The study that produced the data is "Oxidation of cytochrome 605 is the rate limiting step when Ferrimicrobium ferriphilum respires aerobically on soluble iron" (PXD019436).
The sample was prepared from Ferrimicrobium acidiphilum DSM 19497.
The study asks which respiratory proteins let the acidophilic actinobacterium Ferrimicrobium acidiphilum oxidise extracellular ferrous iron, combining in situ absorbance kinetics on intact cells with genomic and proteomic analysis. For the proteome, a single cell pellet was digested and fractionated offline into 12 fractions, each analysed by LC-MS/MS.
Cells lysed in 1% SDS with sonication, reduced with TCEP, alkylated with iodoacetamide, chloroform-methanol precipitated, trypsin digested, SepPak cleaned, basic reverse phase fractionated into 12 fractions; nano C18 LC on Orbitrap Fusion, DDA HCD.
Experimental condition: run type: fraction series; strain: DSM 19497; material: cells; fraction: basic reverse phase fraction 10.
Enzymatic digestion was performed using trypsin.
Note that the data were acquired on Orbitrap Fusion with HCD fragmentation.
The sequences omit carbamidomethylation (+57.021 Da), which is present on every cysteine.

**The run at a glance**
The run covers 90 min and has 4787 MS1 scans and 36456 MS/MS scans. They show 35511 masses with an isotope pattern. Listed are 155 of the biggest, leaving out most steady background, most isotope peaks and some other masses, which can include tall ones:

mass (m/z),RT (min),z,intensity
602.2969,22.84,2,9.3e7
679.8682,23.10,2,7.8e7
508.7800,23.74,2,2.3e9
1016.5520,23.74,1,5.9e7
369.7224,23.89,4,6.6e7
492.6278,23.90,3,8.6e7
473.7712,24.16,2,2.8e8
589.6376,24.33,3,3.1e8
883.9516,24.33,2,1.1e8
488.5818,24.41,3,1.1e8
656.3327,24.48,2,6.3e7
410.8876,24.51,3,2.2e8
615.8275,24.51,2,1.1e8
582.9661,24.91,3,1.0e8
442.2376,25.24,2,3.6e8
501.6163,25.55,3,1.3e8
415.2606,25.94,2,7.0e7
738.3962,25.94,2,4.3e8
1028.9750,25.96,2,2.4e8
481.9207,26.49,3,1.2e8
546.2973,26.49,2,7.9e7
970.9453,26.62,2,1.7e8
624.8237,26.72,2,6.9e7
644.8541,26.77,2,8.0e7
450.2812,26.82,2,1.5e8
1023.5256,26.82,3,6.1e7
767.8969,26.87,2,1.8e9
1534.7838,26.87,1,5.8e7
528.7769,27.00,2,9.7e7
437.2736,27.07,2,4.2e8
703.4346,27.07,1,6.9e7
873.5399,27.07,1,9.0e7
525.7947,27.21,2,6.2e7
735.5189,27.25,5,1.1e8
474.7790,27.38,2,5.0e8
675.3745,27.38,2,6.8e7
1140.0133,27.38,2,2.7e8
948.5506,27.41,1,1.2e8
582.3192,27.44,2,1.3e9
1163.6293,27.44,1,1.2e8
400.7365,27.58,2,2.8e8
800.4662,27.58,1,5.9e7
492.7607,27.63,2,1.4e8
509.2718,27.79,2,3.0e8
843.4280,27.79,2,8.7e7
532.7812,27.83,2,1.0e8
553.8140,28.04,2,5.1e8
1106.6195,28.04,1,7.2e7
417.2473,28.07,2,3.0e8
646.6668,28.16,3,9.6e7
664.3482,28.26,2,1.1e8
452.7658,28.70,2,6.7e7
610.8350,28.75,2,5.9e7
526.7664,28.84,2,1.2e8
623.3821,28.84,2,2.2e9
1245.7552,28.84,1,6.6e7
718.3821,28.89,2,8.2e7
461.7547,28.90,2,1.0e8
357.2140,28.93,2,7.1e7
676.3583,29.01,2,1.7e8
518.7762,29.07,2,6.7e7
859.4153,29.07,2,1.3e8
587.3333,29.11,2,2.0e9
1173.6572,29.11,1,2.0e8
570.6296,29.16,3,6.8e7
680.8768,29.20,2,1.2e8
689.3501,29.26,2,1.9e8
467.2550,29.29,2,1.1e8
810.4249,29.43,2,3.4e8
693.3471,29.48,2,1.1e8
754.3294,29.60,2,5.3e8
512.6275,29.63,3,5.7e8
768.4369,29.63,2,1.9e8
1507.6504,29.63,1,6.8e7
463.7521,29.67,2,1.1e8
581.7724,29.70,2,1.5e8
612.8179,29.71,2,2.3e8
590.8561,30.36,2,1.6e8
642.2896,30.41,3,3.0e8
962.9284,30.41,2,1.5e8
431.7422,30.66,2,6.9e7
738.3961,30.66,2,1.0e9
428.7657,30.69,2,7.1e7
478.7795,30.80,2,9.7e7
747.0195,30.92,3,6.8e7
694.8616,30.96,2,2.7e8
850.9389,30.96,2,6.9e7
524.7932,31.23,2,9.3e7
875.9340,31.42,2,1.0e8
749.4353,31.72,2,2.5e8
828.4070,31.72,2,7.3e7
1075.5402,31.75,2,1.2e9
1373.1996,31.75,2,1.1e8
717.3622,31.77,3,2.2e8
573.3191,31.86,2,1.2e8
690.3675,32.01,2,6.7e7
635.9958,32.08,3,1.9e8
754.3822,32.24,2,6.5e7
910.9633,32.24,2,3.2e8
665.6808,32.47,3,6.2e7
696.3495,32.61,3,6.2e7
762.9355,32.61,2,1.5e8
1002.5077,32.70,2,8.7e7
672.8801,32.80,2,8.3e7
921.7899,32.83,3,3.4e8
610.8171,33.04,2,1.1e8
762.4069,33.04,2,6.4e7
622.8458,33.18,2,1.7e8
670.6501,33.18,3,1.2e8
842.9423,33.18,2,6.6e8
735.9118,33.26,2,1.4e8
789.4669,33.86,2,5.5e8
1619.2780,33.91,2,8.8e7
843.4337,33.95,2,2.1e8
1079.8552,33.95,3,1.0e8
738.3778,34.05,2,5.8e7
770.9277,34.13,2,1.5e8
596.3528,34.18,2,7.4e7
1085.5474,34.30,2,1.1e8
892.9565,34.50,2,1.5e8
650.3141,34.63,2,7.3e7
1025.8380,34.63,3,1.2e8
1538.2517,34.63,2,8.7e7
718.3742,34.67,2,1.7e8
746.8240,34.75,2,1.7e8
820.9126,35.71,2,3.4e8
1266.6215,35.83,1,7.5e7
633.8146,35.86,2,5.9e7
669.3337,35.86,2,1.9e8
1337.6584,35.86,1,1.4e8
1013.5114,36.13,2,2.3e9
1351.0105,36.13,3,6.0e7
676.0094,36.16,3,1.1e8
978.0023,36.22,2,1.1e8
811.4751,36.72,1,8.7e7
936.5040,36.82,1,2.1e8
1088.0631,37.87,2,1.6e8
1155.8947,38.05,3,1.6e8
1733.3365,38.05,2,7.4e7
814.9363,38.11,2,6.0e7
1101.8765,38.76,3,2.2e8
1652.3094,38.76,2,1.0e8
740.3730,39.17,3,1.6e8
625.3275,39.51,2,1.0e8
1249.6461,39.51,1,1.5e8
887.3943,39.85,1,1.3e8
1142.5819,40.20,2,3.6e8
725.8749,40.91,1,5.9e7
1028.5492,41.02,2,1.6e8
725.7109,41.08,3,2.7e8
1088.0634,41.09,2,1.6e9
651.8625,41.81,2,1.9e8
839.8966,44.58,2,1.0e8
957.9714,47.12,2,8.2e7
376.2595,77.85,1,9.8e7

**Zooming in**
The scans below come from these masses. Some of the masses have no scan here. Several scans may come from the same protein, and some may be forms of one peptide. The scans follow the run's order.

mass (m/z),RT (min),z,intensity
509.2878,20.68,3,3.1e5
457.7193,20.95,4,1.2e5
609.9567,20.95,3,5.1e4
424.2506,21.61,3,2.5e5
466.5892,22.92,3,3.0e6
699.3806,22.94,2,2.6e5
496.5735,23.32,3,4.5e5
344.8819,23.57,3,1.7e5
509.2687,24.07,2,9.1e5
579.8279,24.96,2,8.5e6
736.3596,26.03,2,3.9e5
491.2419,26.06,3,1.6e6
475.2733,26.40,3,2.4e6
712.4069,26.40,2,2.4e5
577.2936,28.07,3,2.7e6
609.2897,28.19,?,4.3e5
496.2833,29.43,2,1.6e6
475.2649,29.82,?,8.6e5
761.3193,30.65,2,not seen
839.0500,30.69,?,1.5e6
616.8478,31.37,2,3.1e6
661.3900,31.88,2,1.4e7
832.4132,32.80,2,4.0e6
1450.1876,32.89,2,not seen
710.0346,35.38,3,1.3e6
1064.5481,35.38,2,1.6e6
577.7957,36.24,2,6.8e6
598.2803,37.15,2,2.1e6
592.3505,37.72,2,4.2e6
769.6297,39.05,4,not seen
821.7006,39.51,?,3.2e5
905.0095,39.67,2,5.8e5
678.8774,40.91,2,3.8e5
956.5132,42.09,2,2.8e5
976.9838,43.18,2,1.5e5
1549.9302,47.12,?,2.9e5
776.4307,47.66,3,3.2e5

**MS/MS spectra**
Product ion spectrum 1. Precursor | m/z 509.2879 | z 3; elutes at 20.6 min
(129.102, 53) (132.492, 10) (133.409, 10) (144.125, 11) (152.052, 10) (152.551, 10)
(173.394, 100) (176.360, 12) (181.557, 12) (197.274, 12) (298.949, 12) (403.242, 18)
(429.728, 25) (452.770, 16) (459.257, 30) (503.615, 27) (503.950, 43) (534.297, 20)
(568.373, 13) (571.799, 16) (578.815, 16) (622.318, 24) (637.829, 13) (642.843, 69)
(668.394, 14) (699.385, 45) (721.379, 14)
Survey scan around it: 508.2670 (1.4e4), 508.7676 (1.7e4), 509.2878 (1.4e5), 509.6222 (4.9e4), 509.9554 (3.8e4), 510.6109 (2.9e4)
Sequence: KLAANGLHVYPTNK - firm
Ion assignments:
642.843: y12++
129.102: y1-H2O
699.385: y13++
503.950: precursor-NH3+++ 13C
459.257: y4
503.615: precursor-NH3+++
429.728: y7++
622.318: y5
534.297: b10++
403.242: b8++
571.799: y10++
452.770: b9++
721.379: y6

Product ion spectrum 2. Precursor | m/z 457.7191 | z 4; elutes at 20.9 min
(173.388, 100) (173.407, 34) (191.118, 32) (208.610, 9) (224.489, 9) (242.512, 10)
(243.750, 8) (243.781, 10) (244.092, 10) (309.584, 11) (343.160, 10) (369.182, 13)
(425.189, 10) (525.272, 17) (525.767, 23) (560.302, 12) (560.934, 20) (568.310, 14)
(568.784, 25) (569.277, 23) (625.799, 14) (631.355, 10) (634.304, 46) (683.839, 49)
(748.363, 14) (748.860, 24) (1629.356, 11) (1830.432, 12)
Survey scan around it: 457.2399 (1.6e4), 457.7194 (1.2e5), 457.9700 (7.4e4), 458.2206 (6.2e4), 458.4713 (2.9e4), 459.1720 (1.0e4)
Sequence: FANEVMSHSGHANLSAR - good
Ion assignments:
683.839: y13++
634.304: y12++
191.118: a2
568.784: y11++
748.860: y14++ 13C
560.934: y16+++
525.272: y10++
748.363: y14++
631.355: y6
343.160: internal-NEV

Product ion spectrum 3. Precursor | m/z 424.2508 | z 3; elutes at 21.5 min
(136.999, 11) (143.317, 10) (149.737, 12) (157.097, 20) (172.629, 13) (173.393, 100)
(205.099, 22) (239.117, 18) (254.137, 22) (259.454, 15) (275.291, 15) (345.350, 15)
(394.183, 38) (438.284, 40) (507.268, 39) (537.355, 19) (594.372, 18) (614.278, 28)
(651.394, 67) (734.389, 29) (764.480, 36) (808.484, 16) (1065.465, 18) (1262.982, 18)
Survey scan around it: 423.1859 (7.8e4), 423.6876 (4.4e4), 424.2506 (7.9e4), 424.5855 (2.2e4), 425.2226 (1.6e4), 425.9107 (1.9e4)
Sequence: LRPAVGGIIHTH - firm
Ion assignments:
651.394: b7
438.284: b4
507.268: y4
394.183: y3
764.480: b8
734.389: y7
254.137: y4++
157.097: internal-VG
537.355: b5
594.372: b6
239.117: y2-H2O

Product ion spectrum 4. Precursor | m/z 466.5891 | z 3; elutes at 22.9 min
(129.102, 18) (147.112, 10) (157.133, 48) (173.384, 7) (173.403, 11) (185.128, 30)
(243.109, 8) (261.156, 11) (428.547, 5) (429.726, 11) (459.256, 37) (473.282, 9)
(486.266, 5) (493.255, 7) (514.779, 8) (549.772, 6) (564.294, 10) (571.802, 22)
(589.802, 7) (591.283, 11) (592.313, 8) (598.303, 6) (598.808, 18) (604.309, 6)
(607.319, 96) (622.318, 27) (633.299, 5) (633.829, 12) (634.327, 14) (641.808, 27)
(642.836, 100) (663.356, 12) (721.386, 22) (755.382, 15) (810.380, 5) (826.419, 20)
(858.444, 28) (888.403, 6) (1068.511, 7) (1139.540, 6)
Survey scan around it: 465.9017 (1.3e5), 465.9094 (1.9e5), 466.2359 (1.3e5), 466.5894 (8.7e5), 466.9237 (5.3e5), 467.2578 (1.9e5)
Relative to scan 1, this peptide measures about 128.10 Da lighter. Shared peaks include scan 1's y4, y5, y6, y7++, y10++ and y12++.
Sequence: LAANGLHVYPTNK - firm
Ion assignments:
642.836: y12++
607.319: y11++
157.133: a2
459.256: y4
185.128: b2
858.444: y7
622.318: y5
721.386: y6
571.802: y10++
129.102: y1-H2O
598.808: y11-NH3++
634.327: y12-NH3++
633.829: y12-H2O++
261.156: y2
429.726: y7++
147.112: y1
514.779: y9++
243.109: internal-ANG
604.309: y5-H2O
486.266: y8++

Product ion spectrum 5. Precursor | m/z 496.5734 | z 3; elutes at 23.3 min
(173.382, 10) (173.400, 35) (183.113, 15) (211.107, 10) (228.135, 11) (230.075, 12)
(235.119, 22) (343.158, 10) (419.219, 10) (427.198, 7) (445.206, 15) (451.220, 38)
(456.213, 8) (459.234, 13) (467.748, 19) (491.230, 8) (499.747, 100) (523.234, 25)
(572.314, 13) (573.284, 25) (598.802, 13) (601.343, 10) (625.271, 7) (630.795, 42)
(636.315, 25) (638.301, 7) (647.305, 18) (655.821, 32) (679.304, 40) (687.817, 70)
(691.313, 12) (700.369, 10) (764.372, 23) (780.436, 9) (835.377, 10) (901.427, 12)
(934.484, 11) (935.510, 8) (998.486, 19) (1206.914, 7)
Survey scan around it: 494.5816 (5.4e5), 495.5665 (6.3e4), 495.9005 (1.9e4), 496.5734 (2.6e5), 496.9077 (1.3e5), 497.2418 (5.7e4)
Sequence: LNDFPHQLSGGM[Oxidation]R - firm
Ion assignments:
499.747: y9++
687.817: y12++
630.795: y11++
679.304: y12-NH3++
451.220: y8++
655.821: y12-CH4SO++
523.234: y5
573.284: y10++
636.315: y6
764.372: y7
235.119: internal-PH
998.486: y9
467.748: y9-CH4SO++
459.234: y5-CH4SO
572.314: y6-CH4SO
901.427: y8
228.135: b2
934.484: y9-CH4SO
343.158: b3
835.377: b7-NH3
211.107: b2-NH3
419.219: y8-CH4SO++
491.230: y9-NH3++

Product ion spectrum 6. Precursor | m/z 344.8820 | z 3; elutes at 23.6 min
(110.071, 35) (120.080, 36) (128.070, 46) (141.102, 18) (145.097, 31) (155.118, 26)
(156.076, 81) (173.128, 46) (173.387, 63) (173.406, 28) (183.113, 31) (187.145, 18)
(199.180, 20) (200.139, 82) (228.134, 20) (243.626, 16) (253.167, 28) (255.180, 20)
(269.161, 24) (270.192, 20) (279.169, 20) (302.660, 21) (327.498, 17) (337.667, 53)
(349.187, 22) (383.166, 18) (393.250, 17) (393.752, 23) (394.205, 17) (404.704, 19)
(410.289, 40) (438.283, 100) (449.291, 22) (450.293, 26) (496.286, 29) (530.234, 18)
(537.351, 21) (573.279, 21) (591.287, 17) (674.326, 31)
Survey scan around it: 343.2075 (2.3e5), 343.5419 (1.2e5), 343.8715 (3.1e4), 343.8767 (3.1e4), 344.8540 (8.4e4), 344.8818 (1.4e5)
Compared with scan 3, the neutral mass is about 238.11 Da lighter. Shared peaks include that scan's b4 and b5. Shifted by that mass: that scan's y3 to 156.076 (y1 here), y4 to 269.161 (y2 here), y7 to 496.286 (y5 here).
Sequence: LRPAVGGIIH - firm
Ion assignments:
438.283: b4
156.076: y1
410.289: a4
110.071: immonium H
496.286: y5
253.167: b2-NH3
269.161: y2
537.351: b5
228.134: internal-AVG
270.192: b2

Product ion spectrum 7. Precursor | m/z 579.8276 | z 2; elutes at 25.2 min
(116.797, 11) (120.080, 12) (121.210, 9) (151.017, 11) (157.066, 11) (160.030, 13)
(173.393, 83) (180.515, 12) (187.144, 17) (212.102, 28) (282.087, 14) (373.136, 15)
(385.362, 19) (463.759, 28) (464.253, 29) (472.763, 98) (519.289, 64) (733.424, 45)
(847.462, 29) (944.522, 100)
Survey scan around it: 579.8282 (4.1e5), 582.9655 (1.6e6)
Sequence: LTPNTIGISSR - good
Ion assignments:
944.522: y9
472.763: y9++
519.289: y5
733.424: y7
847.462: y8
464.253: y9-NH3++
463.759: y9-H2O++
212.102: internal-PN
187.144: a2

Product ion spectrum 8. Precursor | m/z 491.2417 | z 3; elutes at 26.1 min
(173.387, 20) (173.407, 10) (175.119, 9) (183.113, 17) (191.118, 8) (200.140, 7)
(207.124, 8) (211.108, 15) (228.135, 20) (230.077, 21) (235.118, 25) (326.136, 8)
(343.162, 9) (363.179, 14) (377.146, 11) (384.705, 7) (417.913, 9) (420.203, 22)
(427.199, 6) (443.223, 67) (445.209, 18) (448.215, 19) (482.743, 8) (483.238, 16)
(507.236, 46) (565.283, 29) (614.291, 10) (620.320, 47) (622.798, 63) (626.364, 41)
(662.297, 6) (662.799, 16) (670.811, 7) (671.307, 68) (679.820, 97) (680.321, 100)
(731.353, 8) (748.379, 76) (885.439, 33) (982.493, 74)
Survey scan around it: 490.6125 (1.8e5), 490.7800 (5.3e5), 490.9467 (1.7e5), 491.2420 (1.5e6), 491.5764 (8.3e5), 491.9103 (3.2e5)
Relative to scan 5, the neutral mass is about 16.00 Da lighter. Recurring here: scan 5's b2 and b3. Shifted by that mass, divided by the ion's charge: that scan's y5 to 507.236, y6 to 620.320, y7 to 748.379, y8 to 885.439, y8++ to 443.223.
Sequence: LNDFPHQLSGGMR - firm
Ion assignments:
680.321: y12++ 13C
679.820: y12++
748.379: y7
982.493: y9
671.307: y12-NH3++
443.223: y8++
622.798: y11++
620.320: y6
507.236: y5
885.439: y8
565.283: y10++
235.118: internal-PH
420.203: y4
230.077: internal-ND
228.135: b2
211.108: b2-NH3
363.179: y3
377.146: internal-NDF
343.162: b3
175.119: y1
482.743: y9-H2O++
326.136: b3-NH3
731.353: y7-NH3
207.124: internal-PH-CO
200.140: a2
670.811: y12-H2O++

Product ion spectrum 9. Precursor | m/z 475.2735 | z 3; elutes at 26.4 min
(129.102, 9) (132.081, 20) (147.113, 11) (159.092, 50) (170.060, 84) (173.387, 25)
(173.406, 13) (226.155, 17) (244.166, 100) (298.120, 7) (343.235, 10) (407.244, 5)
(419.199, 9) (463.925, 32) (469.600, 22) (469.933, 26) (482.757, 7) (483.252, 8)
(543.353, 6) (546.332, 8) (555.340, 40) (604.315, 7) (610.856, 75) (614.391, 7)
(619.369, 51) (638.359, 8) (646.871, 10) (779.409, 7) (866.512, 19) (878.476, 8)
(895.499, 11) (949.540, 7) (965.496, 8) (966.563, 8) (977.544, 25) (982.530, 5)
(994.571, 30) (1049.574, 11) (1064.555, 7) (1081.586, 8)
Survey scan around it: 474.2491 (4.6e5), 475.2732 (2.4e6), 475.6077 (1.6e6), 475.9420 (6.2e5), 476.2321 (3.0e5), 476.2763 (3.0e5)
Sequence: WQERPLATVVPK - firm
Ion assignments:
244.166: y2
610.856: y11-NH3++
619.369: y11++
159.092: immonium W
555.340: y10++
469.933: precursor-NH3+++ 13C
469.600: precursor-NH3+++
226.155: y2-H2O
147.113: y1
343.235: y3
129.102: y1-H2O
546.332: y10-H2O++
965.496: b8-NH3
1081.586: b9
483.252: b8-NH3++
298.120: b2-NH3
614.391: y6
482.757: b8-H2O++
1064.555: b9-NH3
543.353: y5

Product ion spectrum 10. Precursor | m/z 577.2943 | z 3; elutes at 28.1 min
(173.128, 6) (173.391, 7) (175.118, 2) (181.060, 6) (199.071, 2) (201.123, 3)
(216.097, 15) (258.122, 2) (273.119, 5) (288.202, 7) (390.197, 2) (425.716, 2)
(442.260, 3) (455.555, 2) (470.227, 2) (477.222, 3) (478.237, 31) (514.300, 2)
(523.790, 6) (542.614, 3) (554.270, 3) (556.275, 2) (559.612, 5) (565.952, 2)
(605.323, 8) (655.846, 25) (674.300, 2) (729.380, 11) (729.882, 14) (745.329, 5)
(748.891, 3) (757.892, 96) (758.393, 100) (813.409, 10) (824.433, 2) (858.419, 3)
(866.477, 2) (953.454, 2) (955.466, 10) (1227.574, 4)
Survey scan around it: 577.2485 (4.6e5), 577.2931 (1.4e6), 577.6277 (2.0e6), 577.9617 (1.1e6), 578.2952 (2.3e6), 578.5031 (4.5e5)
Sequence: SQGFTYYGVGRPEIR - firm
Ion assignments:
758.393: y13++ 13C
757.892: y13++
655.846: y11++
216.097: b2
729.882: y12++ 13C
729.380: y12++
813.409: y14-NH3++
605.323: y10++
288.202: y2
523.790: y9++
273.119: b3
442.260: y8++
748.891: y13-H2O++
199.071: b2-NH3
514.300: y4
866.477: y8-NH3
175.118: y1

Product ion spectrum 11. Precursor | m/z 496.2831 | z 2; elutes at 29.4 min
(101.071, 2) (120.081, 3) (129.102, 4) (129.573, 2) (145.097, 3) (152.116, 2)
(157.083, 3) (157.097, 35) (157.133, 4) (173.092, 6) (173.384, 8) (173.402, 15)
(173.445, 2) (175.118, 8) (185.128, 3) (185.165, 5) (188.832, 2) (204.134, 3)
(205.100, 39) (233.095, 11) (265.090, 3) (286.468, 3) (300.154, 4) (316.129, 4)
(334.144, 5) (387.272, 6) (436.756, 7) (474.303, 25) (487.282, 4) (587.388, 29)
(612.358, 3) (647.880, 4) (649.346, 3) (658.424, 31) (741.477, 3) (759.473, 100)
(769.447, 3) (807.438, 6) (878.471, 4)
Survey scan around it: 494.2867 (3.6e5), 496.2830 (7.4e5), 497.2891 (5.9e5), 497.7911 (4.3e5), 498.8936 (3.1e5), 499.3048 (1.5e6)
Sequence: TMTALSIVR - firm
Ion assignments:
759.473: y7
205.100: a2
658.424: y6
587.388: y5
474.303: y4
233.095: b2
175.118: y1
436.756: y8-H2O++
387.272: y3
173.092: internal-TA
334.144: b3
157.133: internal-AL-CO
316.129: b3-H2O
487.282: precursor-H2O++
145.097: internal-TA-CO
185.128: internal-AL

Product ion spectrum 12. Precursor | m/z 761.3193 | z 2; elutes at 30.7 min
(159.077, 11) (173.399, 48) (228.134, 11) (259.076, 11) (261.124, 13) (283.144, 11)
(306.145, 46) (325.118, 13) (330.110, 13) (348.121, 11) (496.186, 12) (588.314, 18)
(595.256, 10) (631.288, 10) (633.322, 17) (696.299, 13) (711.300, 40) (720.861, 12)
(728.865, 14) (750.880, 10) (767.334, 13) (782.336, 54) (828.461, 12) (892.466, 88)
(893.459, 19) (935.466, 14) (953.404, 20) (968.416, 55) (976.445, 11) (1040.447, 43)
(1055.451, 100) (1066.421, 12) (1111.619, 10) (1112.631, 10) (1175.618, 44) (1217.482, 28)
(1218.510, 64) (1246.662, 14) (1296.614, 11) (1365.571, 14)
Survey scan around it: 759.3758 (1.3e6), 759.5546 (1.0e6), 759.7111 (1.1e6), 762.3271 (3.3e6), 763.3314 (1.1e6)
Sequence: unidentified

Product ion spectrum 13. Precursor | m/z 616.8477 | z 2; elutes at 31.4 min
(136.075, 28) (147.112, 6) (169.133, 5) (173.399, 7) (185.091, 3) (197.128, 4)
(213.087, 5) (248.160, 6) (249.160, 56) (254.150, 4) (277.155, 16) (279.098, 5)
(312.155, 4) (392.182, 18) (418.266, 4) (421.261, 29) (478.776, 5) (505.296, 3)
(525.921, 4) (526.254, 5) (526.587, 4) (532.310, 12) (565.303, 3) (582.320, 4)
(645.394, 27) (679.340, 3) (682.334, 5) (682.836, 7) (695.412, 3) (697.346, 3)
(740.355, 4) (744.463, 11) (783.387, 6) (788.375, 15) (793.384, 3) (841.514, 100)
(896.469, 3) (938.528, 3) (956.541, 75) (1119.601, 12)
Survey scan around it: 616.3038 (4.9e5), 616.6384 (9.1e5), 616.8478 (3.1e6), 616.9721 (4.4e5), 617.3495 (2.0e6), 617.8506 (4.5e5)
Sequence: LYDPVLNSAIK - firm
Ion assignments:
841.514: y8
956.541: y9
249.160: a2
421.261: y8++
136.075: immonium Y
645.394: y6
392.182: b3
277.155: b2
532.310: y5
1119.601: y10
744.463: y7
147.112: y1
169.133: internal-PV-CO
478.776: y9++
213.087: internal-DP
279.098: internal-YD
582.320: internal-PVLNSA
312.155: internal-DPV
418.266: y4
197.128: internal-PV
185.091: internal-DP-CO
938.528: y9-H2O

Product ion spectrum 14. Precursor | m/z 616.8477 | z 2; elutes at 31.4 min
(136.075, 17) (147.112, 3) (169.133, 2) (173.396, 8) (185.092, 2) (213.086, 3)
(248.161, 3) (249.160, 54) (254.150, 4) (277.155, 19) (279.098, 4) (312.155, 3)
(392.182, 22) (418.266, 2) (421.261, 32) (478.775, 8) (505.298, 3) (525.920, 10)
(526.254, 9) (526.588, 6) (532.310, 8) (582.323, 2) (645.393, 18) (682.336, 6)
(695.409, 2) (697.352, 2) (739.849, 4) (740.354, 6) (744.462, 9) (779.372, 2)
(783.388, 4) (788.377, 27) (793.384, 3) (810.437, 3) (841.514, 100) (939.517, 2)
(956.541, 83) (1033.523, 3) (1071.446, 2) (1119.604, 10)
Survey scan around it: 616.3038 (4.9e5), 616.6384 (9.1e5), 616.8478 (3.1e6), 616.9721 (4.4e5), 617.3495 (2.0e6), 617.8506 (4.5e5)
Same precursor as scan 13 and at about the same time. Recurring here: that scan's y5, y6, y7, y8, y8++, y9, y9++ and y10.
Sequence: LYDPVLNSAIK - firm
Ion assignments:
841.514: y8
956.541: y9
249.160: a2
421.261: y8++
392.182: b3
277.155: b2
645.393: y6
136.075: immonium Y
1119.604: y10
744.462: y7
478.775: y9++
532.310: y5
279.098: internal-YD
312.155: internal-DPV
147.112: y1
213.086: internal-DP
582.323: internal-PVLNSA
939.517: y9-NH3
418.266: y4
185.092: internal-DP-CO

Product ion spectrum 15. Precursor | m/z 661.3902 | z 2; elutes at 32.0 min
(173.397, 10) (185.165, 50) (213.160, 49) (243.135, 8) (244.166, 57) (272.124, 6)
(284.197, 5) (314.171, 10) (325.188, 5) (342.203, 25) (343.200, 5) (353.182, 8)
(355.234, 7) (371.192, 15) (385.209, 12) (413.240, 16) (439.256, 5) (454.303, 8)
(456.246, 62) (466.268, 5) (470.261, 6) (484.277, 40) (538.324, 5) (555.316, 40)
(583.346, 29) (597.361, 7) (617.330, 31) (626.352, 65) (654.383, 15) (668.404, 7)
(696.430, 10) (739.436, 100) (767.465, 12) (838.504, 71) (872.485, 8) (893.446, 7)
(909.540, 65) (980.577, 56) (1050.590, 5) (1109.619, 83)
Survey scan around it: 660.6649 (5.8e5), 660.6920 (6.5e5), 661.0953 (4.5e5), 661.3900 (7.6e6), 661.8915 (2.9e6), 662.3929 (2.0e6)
Sequence: VLEAAVIAVPDPK - firm
Ion assignments:
739.436: y7
1109.619: y11
838.504: y8
626.352: y6
909.540: y9
456.246: y4
244.166: y2
980.577: y10
185.165: a2
213.160: b2
484.277: b5
555.316: y5
583.346: b6
342.203: b3
413.240: b4
371.192: internal-EAAV
385.209: internal-LEAA
767.465: b8
696.430: b7
314.171: internal-LEA
243.135: internal-LE
355.234: internal-AAVI
272.124: internal-EAA
284.197: internal-AVI
466.268: b5-H2O

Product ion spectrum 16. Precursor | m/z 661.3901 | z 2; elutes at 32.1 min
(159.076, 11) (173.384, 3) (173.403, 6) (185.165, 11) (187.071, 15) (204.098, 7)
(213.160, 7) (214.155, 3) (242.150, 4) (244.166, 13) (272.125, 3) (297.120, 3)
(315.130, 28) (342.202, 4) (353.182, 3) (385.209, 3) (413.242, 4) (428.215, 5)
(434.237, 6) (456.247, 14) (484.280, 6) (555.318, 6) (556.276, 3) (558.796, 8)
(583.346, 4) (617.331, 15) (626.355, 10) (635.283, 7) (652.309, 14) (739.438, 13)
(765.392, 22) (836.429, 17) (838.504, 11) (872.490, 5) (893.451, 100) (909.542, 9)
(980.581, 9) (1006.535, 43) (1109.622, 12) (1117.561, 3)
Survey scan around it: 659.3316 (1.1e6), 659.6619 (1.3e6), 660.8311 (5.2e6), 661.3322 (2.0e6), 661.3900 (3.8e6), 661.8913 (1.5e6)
Same precursor as scan 15 and at about the same time. The peaks in common include that scan's y4, y5, y6, y7, y8, y9, y10 and y11.
Sequence: VLEAAVIAVPDPK - firm
Ion assignments:
456.247: y4
244.166: y2
739.438: y7
1109.622: y11
838.504: y8
185.165: a2
626.355: y6
980.581: y10
909.542: y9
213.160: b2
484.280: b5
555.318: y5
342.202: b3
242.150: internal-AAV
583.346: b6
413.242: b4
385.209: internal-LEAA
272.125: internal-EAA

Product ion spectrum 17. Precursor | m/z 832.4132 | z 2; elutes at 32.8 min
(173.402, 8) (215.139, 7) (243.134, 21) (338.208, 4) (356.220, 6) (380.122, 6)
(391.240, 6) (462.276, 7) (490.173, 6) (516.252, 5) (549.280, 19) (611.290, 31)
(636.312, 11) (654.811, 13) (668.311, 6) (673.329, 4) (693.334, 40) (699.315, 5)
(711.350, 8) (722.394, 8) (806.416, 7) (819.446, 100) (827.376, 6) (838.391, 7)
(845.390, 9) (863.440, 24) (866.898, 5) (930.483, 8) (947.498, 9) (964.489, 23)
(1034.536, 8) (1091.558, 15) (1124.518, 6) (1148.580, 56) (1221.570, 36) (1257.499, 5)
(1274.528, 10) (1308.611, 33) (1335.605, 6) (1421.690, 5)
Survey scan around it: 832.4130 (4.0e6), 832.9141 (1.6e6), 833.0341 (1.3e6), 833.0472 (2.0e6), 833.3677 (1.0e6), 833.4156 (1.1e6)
Sequence: ELLCGGSQPPYAMIK - firm
Ion assignments:
819.446: y7
1148.580: y11
1308.611: y12
243.134: b2
1091.558: y10
654.811: y12++
947.498: y8
845.390: b8
711.350: y13++
930.483: y8-NH3
1034.536: y9
722.394: y6
215.139: a2
462.276: y4
391.240: y3
827.376: b8-H2O
356.220: b3
1421.690: y13
699.315: b7-H2O
516.252: b4
338.208: b3-H2O
Apparently also in the isolation window: GNNGAYDAGPGWNPCTGLGSPYGGR (3+, m/z 832.37): y5 549.280, y6 636.312, y7 693.334, y8 806.416, y9 863.440, y10 964.489, y11 1124.518, y12 1221.570, b13 1274.528

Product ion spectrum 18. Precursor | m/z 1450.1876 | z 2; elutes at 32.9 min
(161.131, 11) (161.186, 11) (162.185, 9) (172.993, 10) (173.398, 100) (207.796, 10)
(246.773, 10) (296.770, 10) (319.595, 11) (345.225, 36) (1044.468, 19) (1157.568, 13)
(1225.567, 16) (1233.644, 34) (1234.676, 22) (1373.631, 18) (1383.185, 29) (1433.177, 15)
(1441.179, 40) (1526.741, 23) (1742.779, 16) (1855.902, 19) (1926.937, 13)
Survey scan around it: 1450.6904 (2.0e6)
Sequence: IEFASSSNHALTDSTISANTASFSN[Deamidated]GLR - tentative
Ion assignments:
1441.179: precursor-H2O++
345.225: y3
1526.741: y15
1044.468: b10
1855.902: y18
1373.631: b13
1225.567: y12
1157.568: b11
1926.937: y19

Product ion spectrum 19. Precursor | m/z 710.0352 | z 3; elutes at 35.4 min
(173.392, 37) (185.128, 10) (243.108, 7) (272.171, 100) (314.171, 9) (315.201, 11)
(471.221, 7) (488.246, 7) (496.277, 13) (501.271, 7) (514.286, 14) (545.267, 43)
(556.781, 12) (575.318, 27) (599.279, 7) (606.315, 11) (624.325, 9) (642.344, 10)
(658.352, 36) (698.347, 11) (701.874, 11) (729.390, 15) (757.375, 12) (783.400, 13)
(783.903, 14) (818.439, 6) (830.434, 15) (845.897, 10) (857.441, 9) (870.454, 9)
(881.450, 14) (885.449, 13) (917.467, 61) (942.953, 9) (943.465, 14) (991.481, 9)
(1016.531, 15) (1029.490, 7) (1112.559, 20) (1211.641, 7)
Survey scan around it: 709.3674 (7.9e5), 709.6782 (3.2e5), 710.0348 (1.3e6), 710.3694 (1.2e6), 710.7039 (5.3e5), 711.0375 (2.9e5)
Sequence: LAETVGADINQVSTALGTDPR - firm
Ion assignments:
272.171: y2
917.467: y9
545.267: y5
658.352: y6
1112.559: b11
729.390: y7
830.434: y8
1016.531: y10
514.286: b5
496.277: b5-H2O
757.375: b8
185.128: b2
642.344: b7
314.171: b3
870.454: b9
857.441: y17++
243.108: internal-NQ
471.221: y4-NH3
488.246: y4

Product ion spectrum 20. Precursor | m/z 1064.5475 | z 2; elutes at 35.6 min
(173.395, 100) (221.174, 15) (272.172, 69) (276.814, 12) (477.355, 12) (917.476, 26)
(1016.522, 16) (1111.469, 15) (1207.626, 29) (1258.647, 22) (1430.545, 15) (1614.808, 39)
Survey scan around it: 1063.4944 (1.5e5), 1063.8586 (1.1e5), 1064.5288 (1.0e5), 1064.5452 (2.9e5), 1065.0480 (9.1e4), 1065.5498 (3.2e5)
Same neutral mass as scan 19, in a different charge state and at about the same time. Shared peaks include that scan's y2, y9 and y10.
Sequence: LAETVGADINQVSTALGTDPR - good
Ion assignments:
272.172: y2
1614.808: y16
917.476: y9
1258.647: y12
1016.522: y10

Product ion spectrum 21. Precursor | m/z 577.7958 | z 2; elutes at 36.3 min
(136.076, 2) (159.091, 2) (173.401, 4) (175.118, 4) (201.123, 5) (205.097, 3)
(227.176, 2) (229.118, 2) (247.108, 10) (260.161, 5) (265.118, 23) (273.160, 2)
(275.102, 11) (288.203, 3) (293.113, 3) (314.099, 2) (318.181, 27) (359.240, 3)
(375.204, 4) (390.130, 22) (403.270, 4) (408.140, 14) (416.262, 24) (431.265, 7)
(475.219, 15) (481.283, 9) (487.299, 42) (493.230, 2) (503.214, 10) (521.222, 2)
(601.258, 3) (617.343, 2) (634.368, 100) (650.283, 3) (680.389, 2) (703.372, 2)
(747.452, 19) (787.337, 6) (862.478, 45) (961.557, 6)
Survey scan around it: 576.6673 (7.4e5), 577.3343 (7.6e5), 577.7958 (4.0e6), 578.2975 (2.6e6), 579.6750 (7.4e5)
Sequence: EYDIFAGALR - firm
Ion assignments:
634.368: y6
862.478: y8
487.299: y5
416.262: y4
265.118: a2
390.130: b3-H2O
747.452: y7
408.140: b3
275.102: b2-H2O
503.214: b4-H2O
201.123: internal-DI-CO
175.118: y1
293.113: b2
288.203: y2
650.283: b5-H2O
359.240: y3
493.230: a4
617.343: y6-NH3
229.118: internal-DI
136.076: immonium Y
521.222: b4

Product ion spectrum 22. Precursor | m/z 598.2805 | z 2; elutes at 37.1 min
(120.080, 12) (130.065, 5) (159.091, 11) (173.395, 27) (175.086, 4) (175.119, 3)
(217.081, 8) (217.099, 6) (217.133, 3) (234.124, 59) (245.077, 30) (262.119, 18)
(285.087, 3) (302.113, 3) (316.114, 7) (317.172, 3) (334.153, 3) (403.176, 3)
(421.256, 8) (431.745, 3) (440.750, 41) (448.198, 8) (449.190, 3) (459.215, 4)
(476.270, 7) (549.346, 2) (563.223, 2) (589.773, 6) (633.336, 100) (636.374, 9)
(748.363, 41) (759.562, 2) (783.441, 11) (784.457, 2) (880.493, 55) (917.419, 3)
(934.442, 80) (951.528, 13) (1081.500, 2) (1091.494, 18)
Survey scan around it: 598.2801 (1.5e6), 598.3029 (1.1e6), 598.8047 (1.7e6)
Sequence: NFWDPDFVR - firm
Ion assignments:
633.336: y5
934.442: y7
234.124: a2
748.363: y6
262.119: b2
120.080: immonium F
159.091: immonium W
448.198: b3
421.256: y3
589.773: precursor-NH3++
459.215: y7-NH3++
317.172: y5++
917.419: y7-NH3
334.153: internal-FW
175.119: y1
302.113: internal-WD
563.223: b4

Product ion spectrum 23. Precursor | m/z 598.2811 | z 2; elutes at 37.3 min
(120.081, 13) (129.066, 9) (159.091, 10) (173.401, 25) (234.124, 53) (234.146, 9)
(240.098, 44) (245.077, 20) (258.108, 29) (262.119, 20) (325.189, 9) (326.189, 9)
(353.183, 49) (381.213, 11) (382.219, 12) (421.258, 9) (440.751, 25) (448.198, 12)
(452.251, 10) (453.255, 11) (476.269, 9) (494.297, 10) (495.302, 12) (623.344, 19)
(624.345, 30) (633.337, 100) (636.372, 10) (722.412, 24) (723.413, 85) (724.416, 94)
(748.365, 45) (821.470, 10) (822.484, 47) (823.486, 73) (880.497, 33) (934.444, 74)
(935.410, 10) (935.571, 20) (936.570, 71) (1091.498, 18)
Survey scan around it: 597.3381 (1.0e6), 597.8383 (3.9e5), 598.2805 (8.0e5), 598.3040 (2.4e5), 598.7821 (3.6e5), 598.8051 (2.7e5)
The same precursor as scan 22 and at about the same time. Recurring here: scan 22's b2, b3, y3, y5, y6 and y7.
Sequence: NFWDPDFVR - firm
Ion assignments:
633.337: y5
934.444: y7
234.124: a2
748.365: y6
262.119: b2
120.081: immonium F
448.198: b3
159.091: immonium W
421.258: y3

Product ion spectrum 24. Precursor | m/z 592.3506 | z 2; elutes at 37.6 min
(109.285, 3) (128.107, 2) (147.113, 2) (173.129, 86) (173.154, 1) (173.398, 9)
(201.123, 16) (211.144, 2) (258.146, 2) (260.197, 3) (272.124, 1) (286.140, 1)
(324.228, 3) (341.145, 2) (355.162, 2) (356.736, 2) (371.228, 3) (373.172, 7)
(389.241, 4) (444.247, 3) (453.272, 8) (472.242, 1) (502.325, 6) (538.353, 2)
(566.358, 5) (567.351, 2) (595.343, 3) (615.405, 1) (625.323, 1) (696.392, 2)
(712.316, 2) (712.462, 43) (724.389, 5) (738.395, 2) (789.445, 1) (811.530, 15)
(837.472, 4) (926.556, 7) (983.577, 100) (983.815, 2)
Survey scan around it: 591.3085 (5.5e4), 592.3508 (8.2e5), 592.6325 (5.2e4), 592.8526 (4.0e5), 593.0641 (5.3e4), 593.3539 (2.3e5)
Sequence: SIGDVPLLELK - firm
Ion assignments:
983.577: y9
173.129: a2
712.462: y6
201.123: b2
811.530: y7
453.272: internal-PLLE
926.556: y8
373.172: b4
502.325: y4
566.358: internal-PLLEL
389.241: y3
260.197: y2
444.247: a5
324.228: internal-PLL
371.228: y3-H2O
355.162: b4-H2O
147.113: y1
258.146: b3
356.736: y6++
211.144: internal-PL
472.242: b5
286.140: internal-IGD
272.124: internal-GDV
615.405: y5

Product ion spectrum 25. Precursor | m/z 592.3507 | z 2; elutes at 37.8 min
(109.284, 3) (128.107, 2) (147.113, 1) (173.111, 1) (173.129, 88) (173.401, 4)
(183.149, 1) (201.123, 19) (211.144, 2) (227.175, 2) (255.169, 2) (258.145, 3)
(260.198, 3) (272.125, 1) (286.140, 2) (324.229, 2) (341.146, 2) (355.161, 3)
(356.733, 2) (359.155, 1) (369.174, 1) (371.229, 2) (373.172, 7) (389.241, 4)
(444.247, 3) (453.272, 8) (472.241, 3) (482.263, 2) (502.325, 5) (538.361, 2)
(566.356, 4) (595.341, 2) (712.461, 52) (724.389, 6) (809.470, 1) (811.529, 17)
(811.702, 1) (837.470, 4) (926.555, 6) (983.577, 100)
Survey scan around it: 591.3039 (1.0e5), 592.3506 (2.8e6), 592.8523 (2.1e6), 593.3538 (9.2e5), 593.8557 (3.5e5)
The same precursor as scan 24 and at about the same time. The peaks in common include scan 24's y2, y3, y4, y6, y6++, y7, y8 and y9.
Sequence: SIGDVPLLELK - firm
Ion assignments:
983.577: y9
173.129: a2
712.461: y6
201.123: b2
811.529: y7
453.272: internal-PLLE
373.172: b4
926.555: y8
502.325: y4
566.356: internal-PLLEL
389.241: y3
260.198: y2
258.145: b3
472.241: b5
444.247: a5
355.161: b4-H2O
371.229: y3-H2O
324.229: internal-PLL
356.733: y6++
211.144: internal-PL
286.140: internal-IGD
227.175: internal-LL
147.113: y1
183.149: internal-PL-CO
369.174: internal-GDVP
272.125: internal-GDV

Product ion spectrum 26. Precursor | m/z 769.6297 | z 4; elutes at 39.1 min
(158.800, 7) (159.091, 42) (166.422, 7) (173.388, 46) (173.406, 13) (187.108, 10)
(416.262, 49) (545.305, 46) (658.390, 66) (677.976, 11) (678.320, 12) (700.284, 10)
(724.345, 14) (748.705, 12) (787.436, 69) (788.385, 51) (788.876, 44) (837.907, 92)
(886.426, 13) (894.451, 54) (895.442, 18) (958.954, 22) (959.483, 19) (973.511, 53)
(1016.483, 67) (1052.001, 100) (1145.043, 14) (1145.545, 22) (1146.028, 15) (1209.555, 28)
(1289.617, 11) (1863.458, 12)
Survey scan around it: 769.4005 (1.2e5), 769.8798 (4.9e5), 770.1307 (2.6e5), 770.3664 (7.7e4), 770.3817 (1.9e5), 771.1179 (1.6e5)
Sequence: IVATGHSVACHNAEQVLEDAWELEGLAR - good
Ion assignments:
1052.001: b20++
837.907: b16++
787.436: y7
1016.483: b19++
658.390: y6
894.451: b17++
973.511: y8
416.262: y4
545.305: y5
159.091: immonium W
1209.555: b22++
1145.545: b21++ 13C
1145.043: b21++
724.345: b14++
187.108: internal-SV

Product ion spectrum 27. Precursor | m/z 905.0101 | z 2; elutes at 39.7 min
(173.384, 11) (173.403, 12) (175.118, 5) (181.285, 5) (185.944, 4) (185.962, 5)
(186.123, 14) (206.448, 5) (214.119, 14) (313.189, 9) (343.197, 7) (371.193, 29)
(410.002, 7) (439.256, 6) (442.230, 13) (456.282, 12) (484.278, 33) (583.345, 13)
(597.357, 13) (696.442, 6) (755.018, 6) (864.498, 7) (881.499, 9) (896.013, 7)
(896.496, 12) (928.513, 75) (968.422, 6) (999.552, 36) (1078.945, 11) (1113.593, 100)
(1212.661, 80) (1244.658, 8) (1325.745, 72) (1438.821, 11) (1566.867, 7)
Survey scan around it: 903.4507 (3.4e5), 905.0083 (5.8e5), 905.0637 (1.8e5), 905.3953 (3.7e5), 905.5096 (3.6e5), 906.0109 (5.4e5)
Sequence: IEGAILVNAPEELTALR - firm
Ion assignments:
1113.593: y10
1212.661: y11
928.513: y8
1325.745: y12
999.552: y9
484.278: b5
371.193: b4
186.123: internal-VN-CO
214.119: internal-VN
597.357: b6
456.282: a5
896.496: precursor-NH3++
1438.821: y13
881.499: b9
896.013: precursor-H2O++
864.498: b9-NH3
1566.867: y15
343.197: a4
696.442: b7
175.118: y1

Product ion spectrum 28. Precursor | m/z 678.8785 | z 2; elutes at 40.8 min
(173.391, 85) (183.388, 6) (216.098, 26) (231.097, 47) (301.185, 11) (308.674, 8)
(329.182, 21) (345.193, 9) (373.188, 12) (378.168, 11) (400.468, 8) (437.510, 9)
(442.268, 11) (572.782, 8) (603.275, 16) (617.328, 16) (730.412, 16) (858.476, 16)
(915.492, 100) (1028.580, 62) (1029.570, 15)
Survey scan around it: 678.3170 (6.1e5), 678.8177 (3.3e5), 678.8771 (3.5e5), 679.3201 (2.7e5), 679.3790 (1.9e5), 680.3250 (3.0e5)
Sequence: SAGLLGQIAEELR - firm
Ion assignments:
915.492: y8
1028.580: y9
216.098: b3
329.182: b4
730.412: y6
617.328: y5
858.476: y7
442.268: b5

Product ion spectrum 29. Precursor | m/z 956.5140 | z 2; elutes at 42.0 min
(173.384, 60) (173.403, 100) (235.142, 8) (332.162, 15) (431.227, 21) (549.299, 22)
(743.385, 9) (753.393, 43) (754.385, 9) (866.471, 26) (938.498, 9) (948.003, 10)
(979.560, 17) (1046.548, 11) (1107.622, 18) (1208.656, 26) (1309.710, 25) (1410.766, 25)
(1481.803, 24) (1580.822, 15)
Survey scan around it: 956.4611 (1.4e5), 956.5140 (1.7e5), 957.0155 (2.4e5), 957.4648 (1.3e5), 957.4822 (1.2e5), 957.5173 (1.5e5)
Sequence: LW[Dioxidation]VATTTQLLGFSSSLR - good
Ion assignments:
753.393: y7
866.471: y8
1208.656: y11
1410.766: y13
1309.710: y12
1481.803: y14
549.299: y5
431.227: b3
1107.622: y10
979.560: y9
332.162: b2
1046.548: b9
948.003: precursor-NH3++

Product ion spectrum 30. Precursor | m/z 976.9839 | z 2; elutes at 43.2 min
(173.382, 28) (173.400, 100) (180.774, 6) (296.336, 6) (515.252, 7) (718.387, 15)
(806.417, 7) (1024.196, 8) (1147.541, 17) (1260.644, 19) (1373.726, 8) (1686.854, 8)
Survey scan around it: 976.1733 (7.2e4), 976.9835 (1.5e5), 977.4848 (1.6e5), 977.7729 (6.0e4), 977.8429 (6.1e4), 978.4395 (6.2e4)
Sequence: LSYESLINDAEPFLGER - good
Ion assignments:
1260.644: y11
1147.541: y10
718.387: y6
1373.726: y12
806.417: b7

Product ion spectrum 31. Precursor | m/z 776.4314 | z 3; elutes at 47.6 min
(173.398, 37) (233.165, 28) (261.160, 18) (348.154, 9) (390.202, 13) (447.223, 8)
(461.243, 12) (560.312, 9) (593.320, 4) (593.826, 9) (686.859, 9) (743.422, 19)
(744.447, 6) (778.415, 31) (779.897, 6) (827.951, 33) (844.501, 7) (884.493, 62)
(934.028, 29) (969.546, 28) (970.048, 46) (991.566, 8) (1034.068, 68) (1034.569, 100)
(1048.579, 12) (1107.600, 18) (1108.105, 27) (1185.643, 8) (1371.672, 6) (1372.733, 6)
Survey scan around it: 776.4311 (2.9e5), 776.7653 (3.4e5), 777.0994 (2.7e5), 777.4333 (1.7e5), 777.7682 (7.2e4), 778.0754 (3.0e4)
Sequence: IFEAVLVALADHGFTPTAIVSR - firm
Ion assignments:
1034.569: y20++ 13C
1034.068: y20++
884.493: y17++
970.048: y19++ 13C
827.951: y16++
778.415: y15++
934.028: y18++
233.165: a2
969.546: y19++
1108.105: y21++ 13C
261.160: b2
1107.600: y21++
390.202: b3
1048.579: y10
461.243: b4
348.154: internal-FEA
560.312: b5
991.566: y9
447.223: internal-FEAV
1185.643: y11
844.501: y8
593.320: y11++

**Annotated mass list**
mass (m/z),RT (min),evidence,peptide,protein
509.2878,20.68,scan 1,KLAANGLHVYPTNK,phnS
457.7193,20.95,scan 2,FANEVMSHSGHANLSAR,ulaF
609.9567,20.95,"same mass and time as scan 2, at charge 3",FANEVMSHSGHANLSAR,ulaF
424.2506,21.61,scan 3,LRPAVGGIIHTH,ulaF
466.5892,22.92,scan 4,LAANGLHVYPTNK,phnS
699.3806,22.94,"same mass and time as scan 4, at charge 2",LAANGLHVYPTNK,phnS
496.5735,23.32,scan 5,LNDFPHQLSGGM[Oxidation]R,gsiA1
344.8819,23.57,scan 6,LRPAVGGIIH,ulaF
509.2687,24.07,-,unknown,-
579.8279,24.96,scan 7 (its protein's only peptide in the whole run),LTPNTIGISSR,Putative pyridoxine/pyridoxamine 5'-phosphate oxidase (A0A0D8FV59) (rests on one peptide)
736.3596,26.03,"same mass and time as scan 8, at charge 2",LNDFPHQLSGGMR,gsiA1
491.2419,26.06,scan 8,LNDFPHQLSGGMR,gsiA1
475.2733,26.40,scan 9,WQERPLATVVPK,Long-chain-fatty-acid--CoA ligase (A0A0D8FY06)
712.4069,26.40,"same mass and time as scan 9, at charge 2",WQERPLATVVPK,Long-chain-fatty-acid--CoA ligase (A0A0D8FY06)
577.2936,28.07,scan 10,SQGFTYYGVGRPEIR,tuaD
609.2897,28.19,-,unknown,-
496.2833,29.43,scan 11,TMTALSIVR,gsiA1
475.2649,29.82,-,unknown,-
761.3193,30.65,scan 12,unknown,-
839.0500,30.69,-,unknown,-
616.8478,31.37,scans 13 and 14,LYDPVLNSAIK,tuaD
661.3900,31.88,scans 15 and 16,VLEAAVIAVPDPK,Long-chain-fatty-acid--CoA ligase (A0A0D8FY06)
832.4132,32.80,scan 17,ELLCGGSQPPYAMIK,Long-chain-fatty-acid--CoA ligase (A0A0D8FY06)
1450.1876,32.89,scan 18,IEFASSSNHALTDSTISANTASFSN[Deamidated]GLR (uncertain),"Uncharacterized protein (A0A0D8FPM5), if the peptide is right"
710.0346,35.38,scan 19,LAETVGADINQVSTALGTDPR,tuaD
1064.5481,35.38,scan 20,LAETVGADINQVSTALGTDPR,tuaD
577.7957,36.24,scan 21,EYDIFAGALR,gsiA1
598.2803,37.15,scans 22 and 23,NFWDPDFVR,tuaD
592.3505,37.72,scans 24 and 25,SIGDVPLLELK,gsiA1
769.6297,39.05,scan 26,IVATGHSVACHNAEQVLEDAWELEGLAR,gsiA1
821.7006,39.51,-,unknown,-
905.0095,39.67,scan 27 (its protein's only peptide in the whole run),IEGAILVNAPEELTALR,andAa (rests on one peptide)
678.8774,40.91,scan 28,SAGLLGQIAEELR,gltA
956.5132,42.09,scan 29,LW[Dioxidation]VATTTQLLGFSSSLR,Uncharacterized protein (A0A0D8FPM5)
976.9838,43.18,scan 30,LSYESLINDAEPFLGER,Long-chain-fatty-acid--CoA ligase (A0A0D8FY06)
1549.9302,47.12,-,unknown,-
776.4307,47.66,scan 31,IFEAVLVALADHGFTPTAIVSR,gltA

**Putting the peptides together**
- Scans 1 and 4: 2 peptides of Putative 2-aminoethylphosphonate-binding periplasmic protein (phnS, A0A0D8FUI5). These scans cover residues 209-222 of its 355 residues.
- Scans 2, 3 and 6: 3 peptides of L-ribulose-5-phosphate 4-epimerase UlaF (ulaF, A0A0D8FSC0). These scans cover residues 16-32 and 85-96 of its 215 residues.
- Scans 5, 8, 11, 21, 24, 25 and 26: 5 peptides of Glutathione import ATP-binding protein GsiA (gsiA1, A0A0D8FYT6). These scans cover residues 48-56, 148-160, 338-348, 353-362 and 651-678 of its 682 residues.
- Scans 9, 15, 16, 17 and 30: 4 peptides of Long-chain-fatty-acid--CoA ligase (FEAC_00250, A0A0D8FY06). These scans cover residues 146-162, 288-302 and 450-474 of its 527 residues.
- Scans 10, 13, 14, 19, 20, 22 and 23: 4 peptides of UDP-glucose 6-dehydrogenase (tuaD, A0A0D8FUI7). These scans cover residues 229-249, 353-363 and 419-442 of its 448 residues.
- Scans 28 and 31: 2 peptides of citrate synthase (unknown stereospecificity) (gltA, A0A0D8FQN2). These scans cover residues 56-77 and 229-241 of its 273 residues.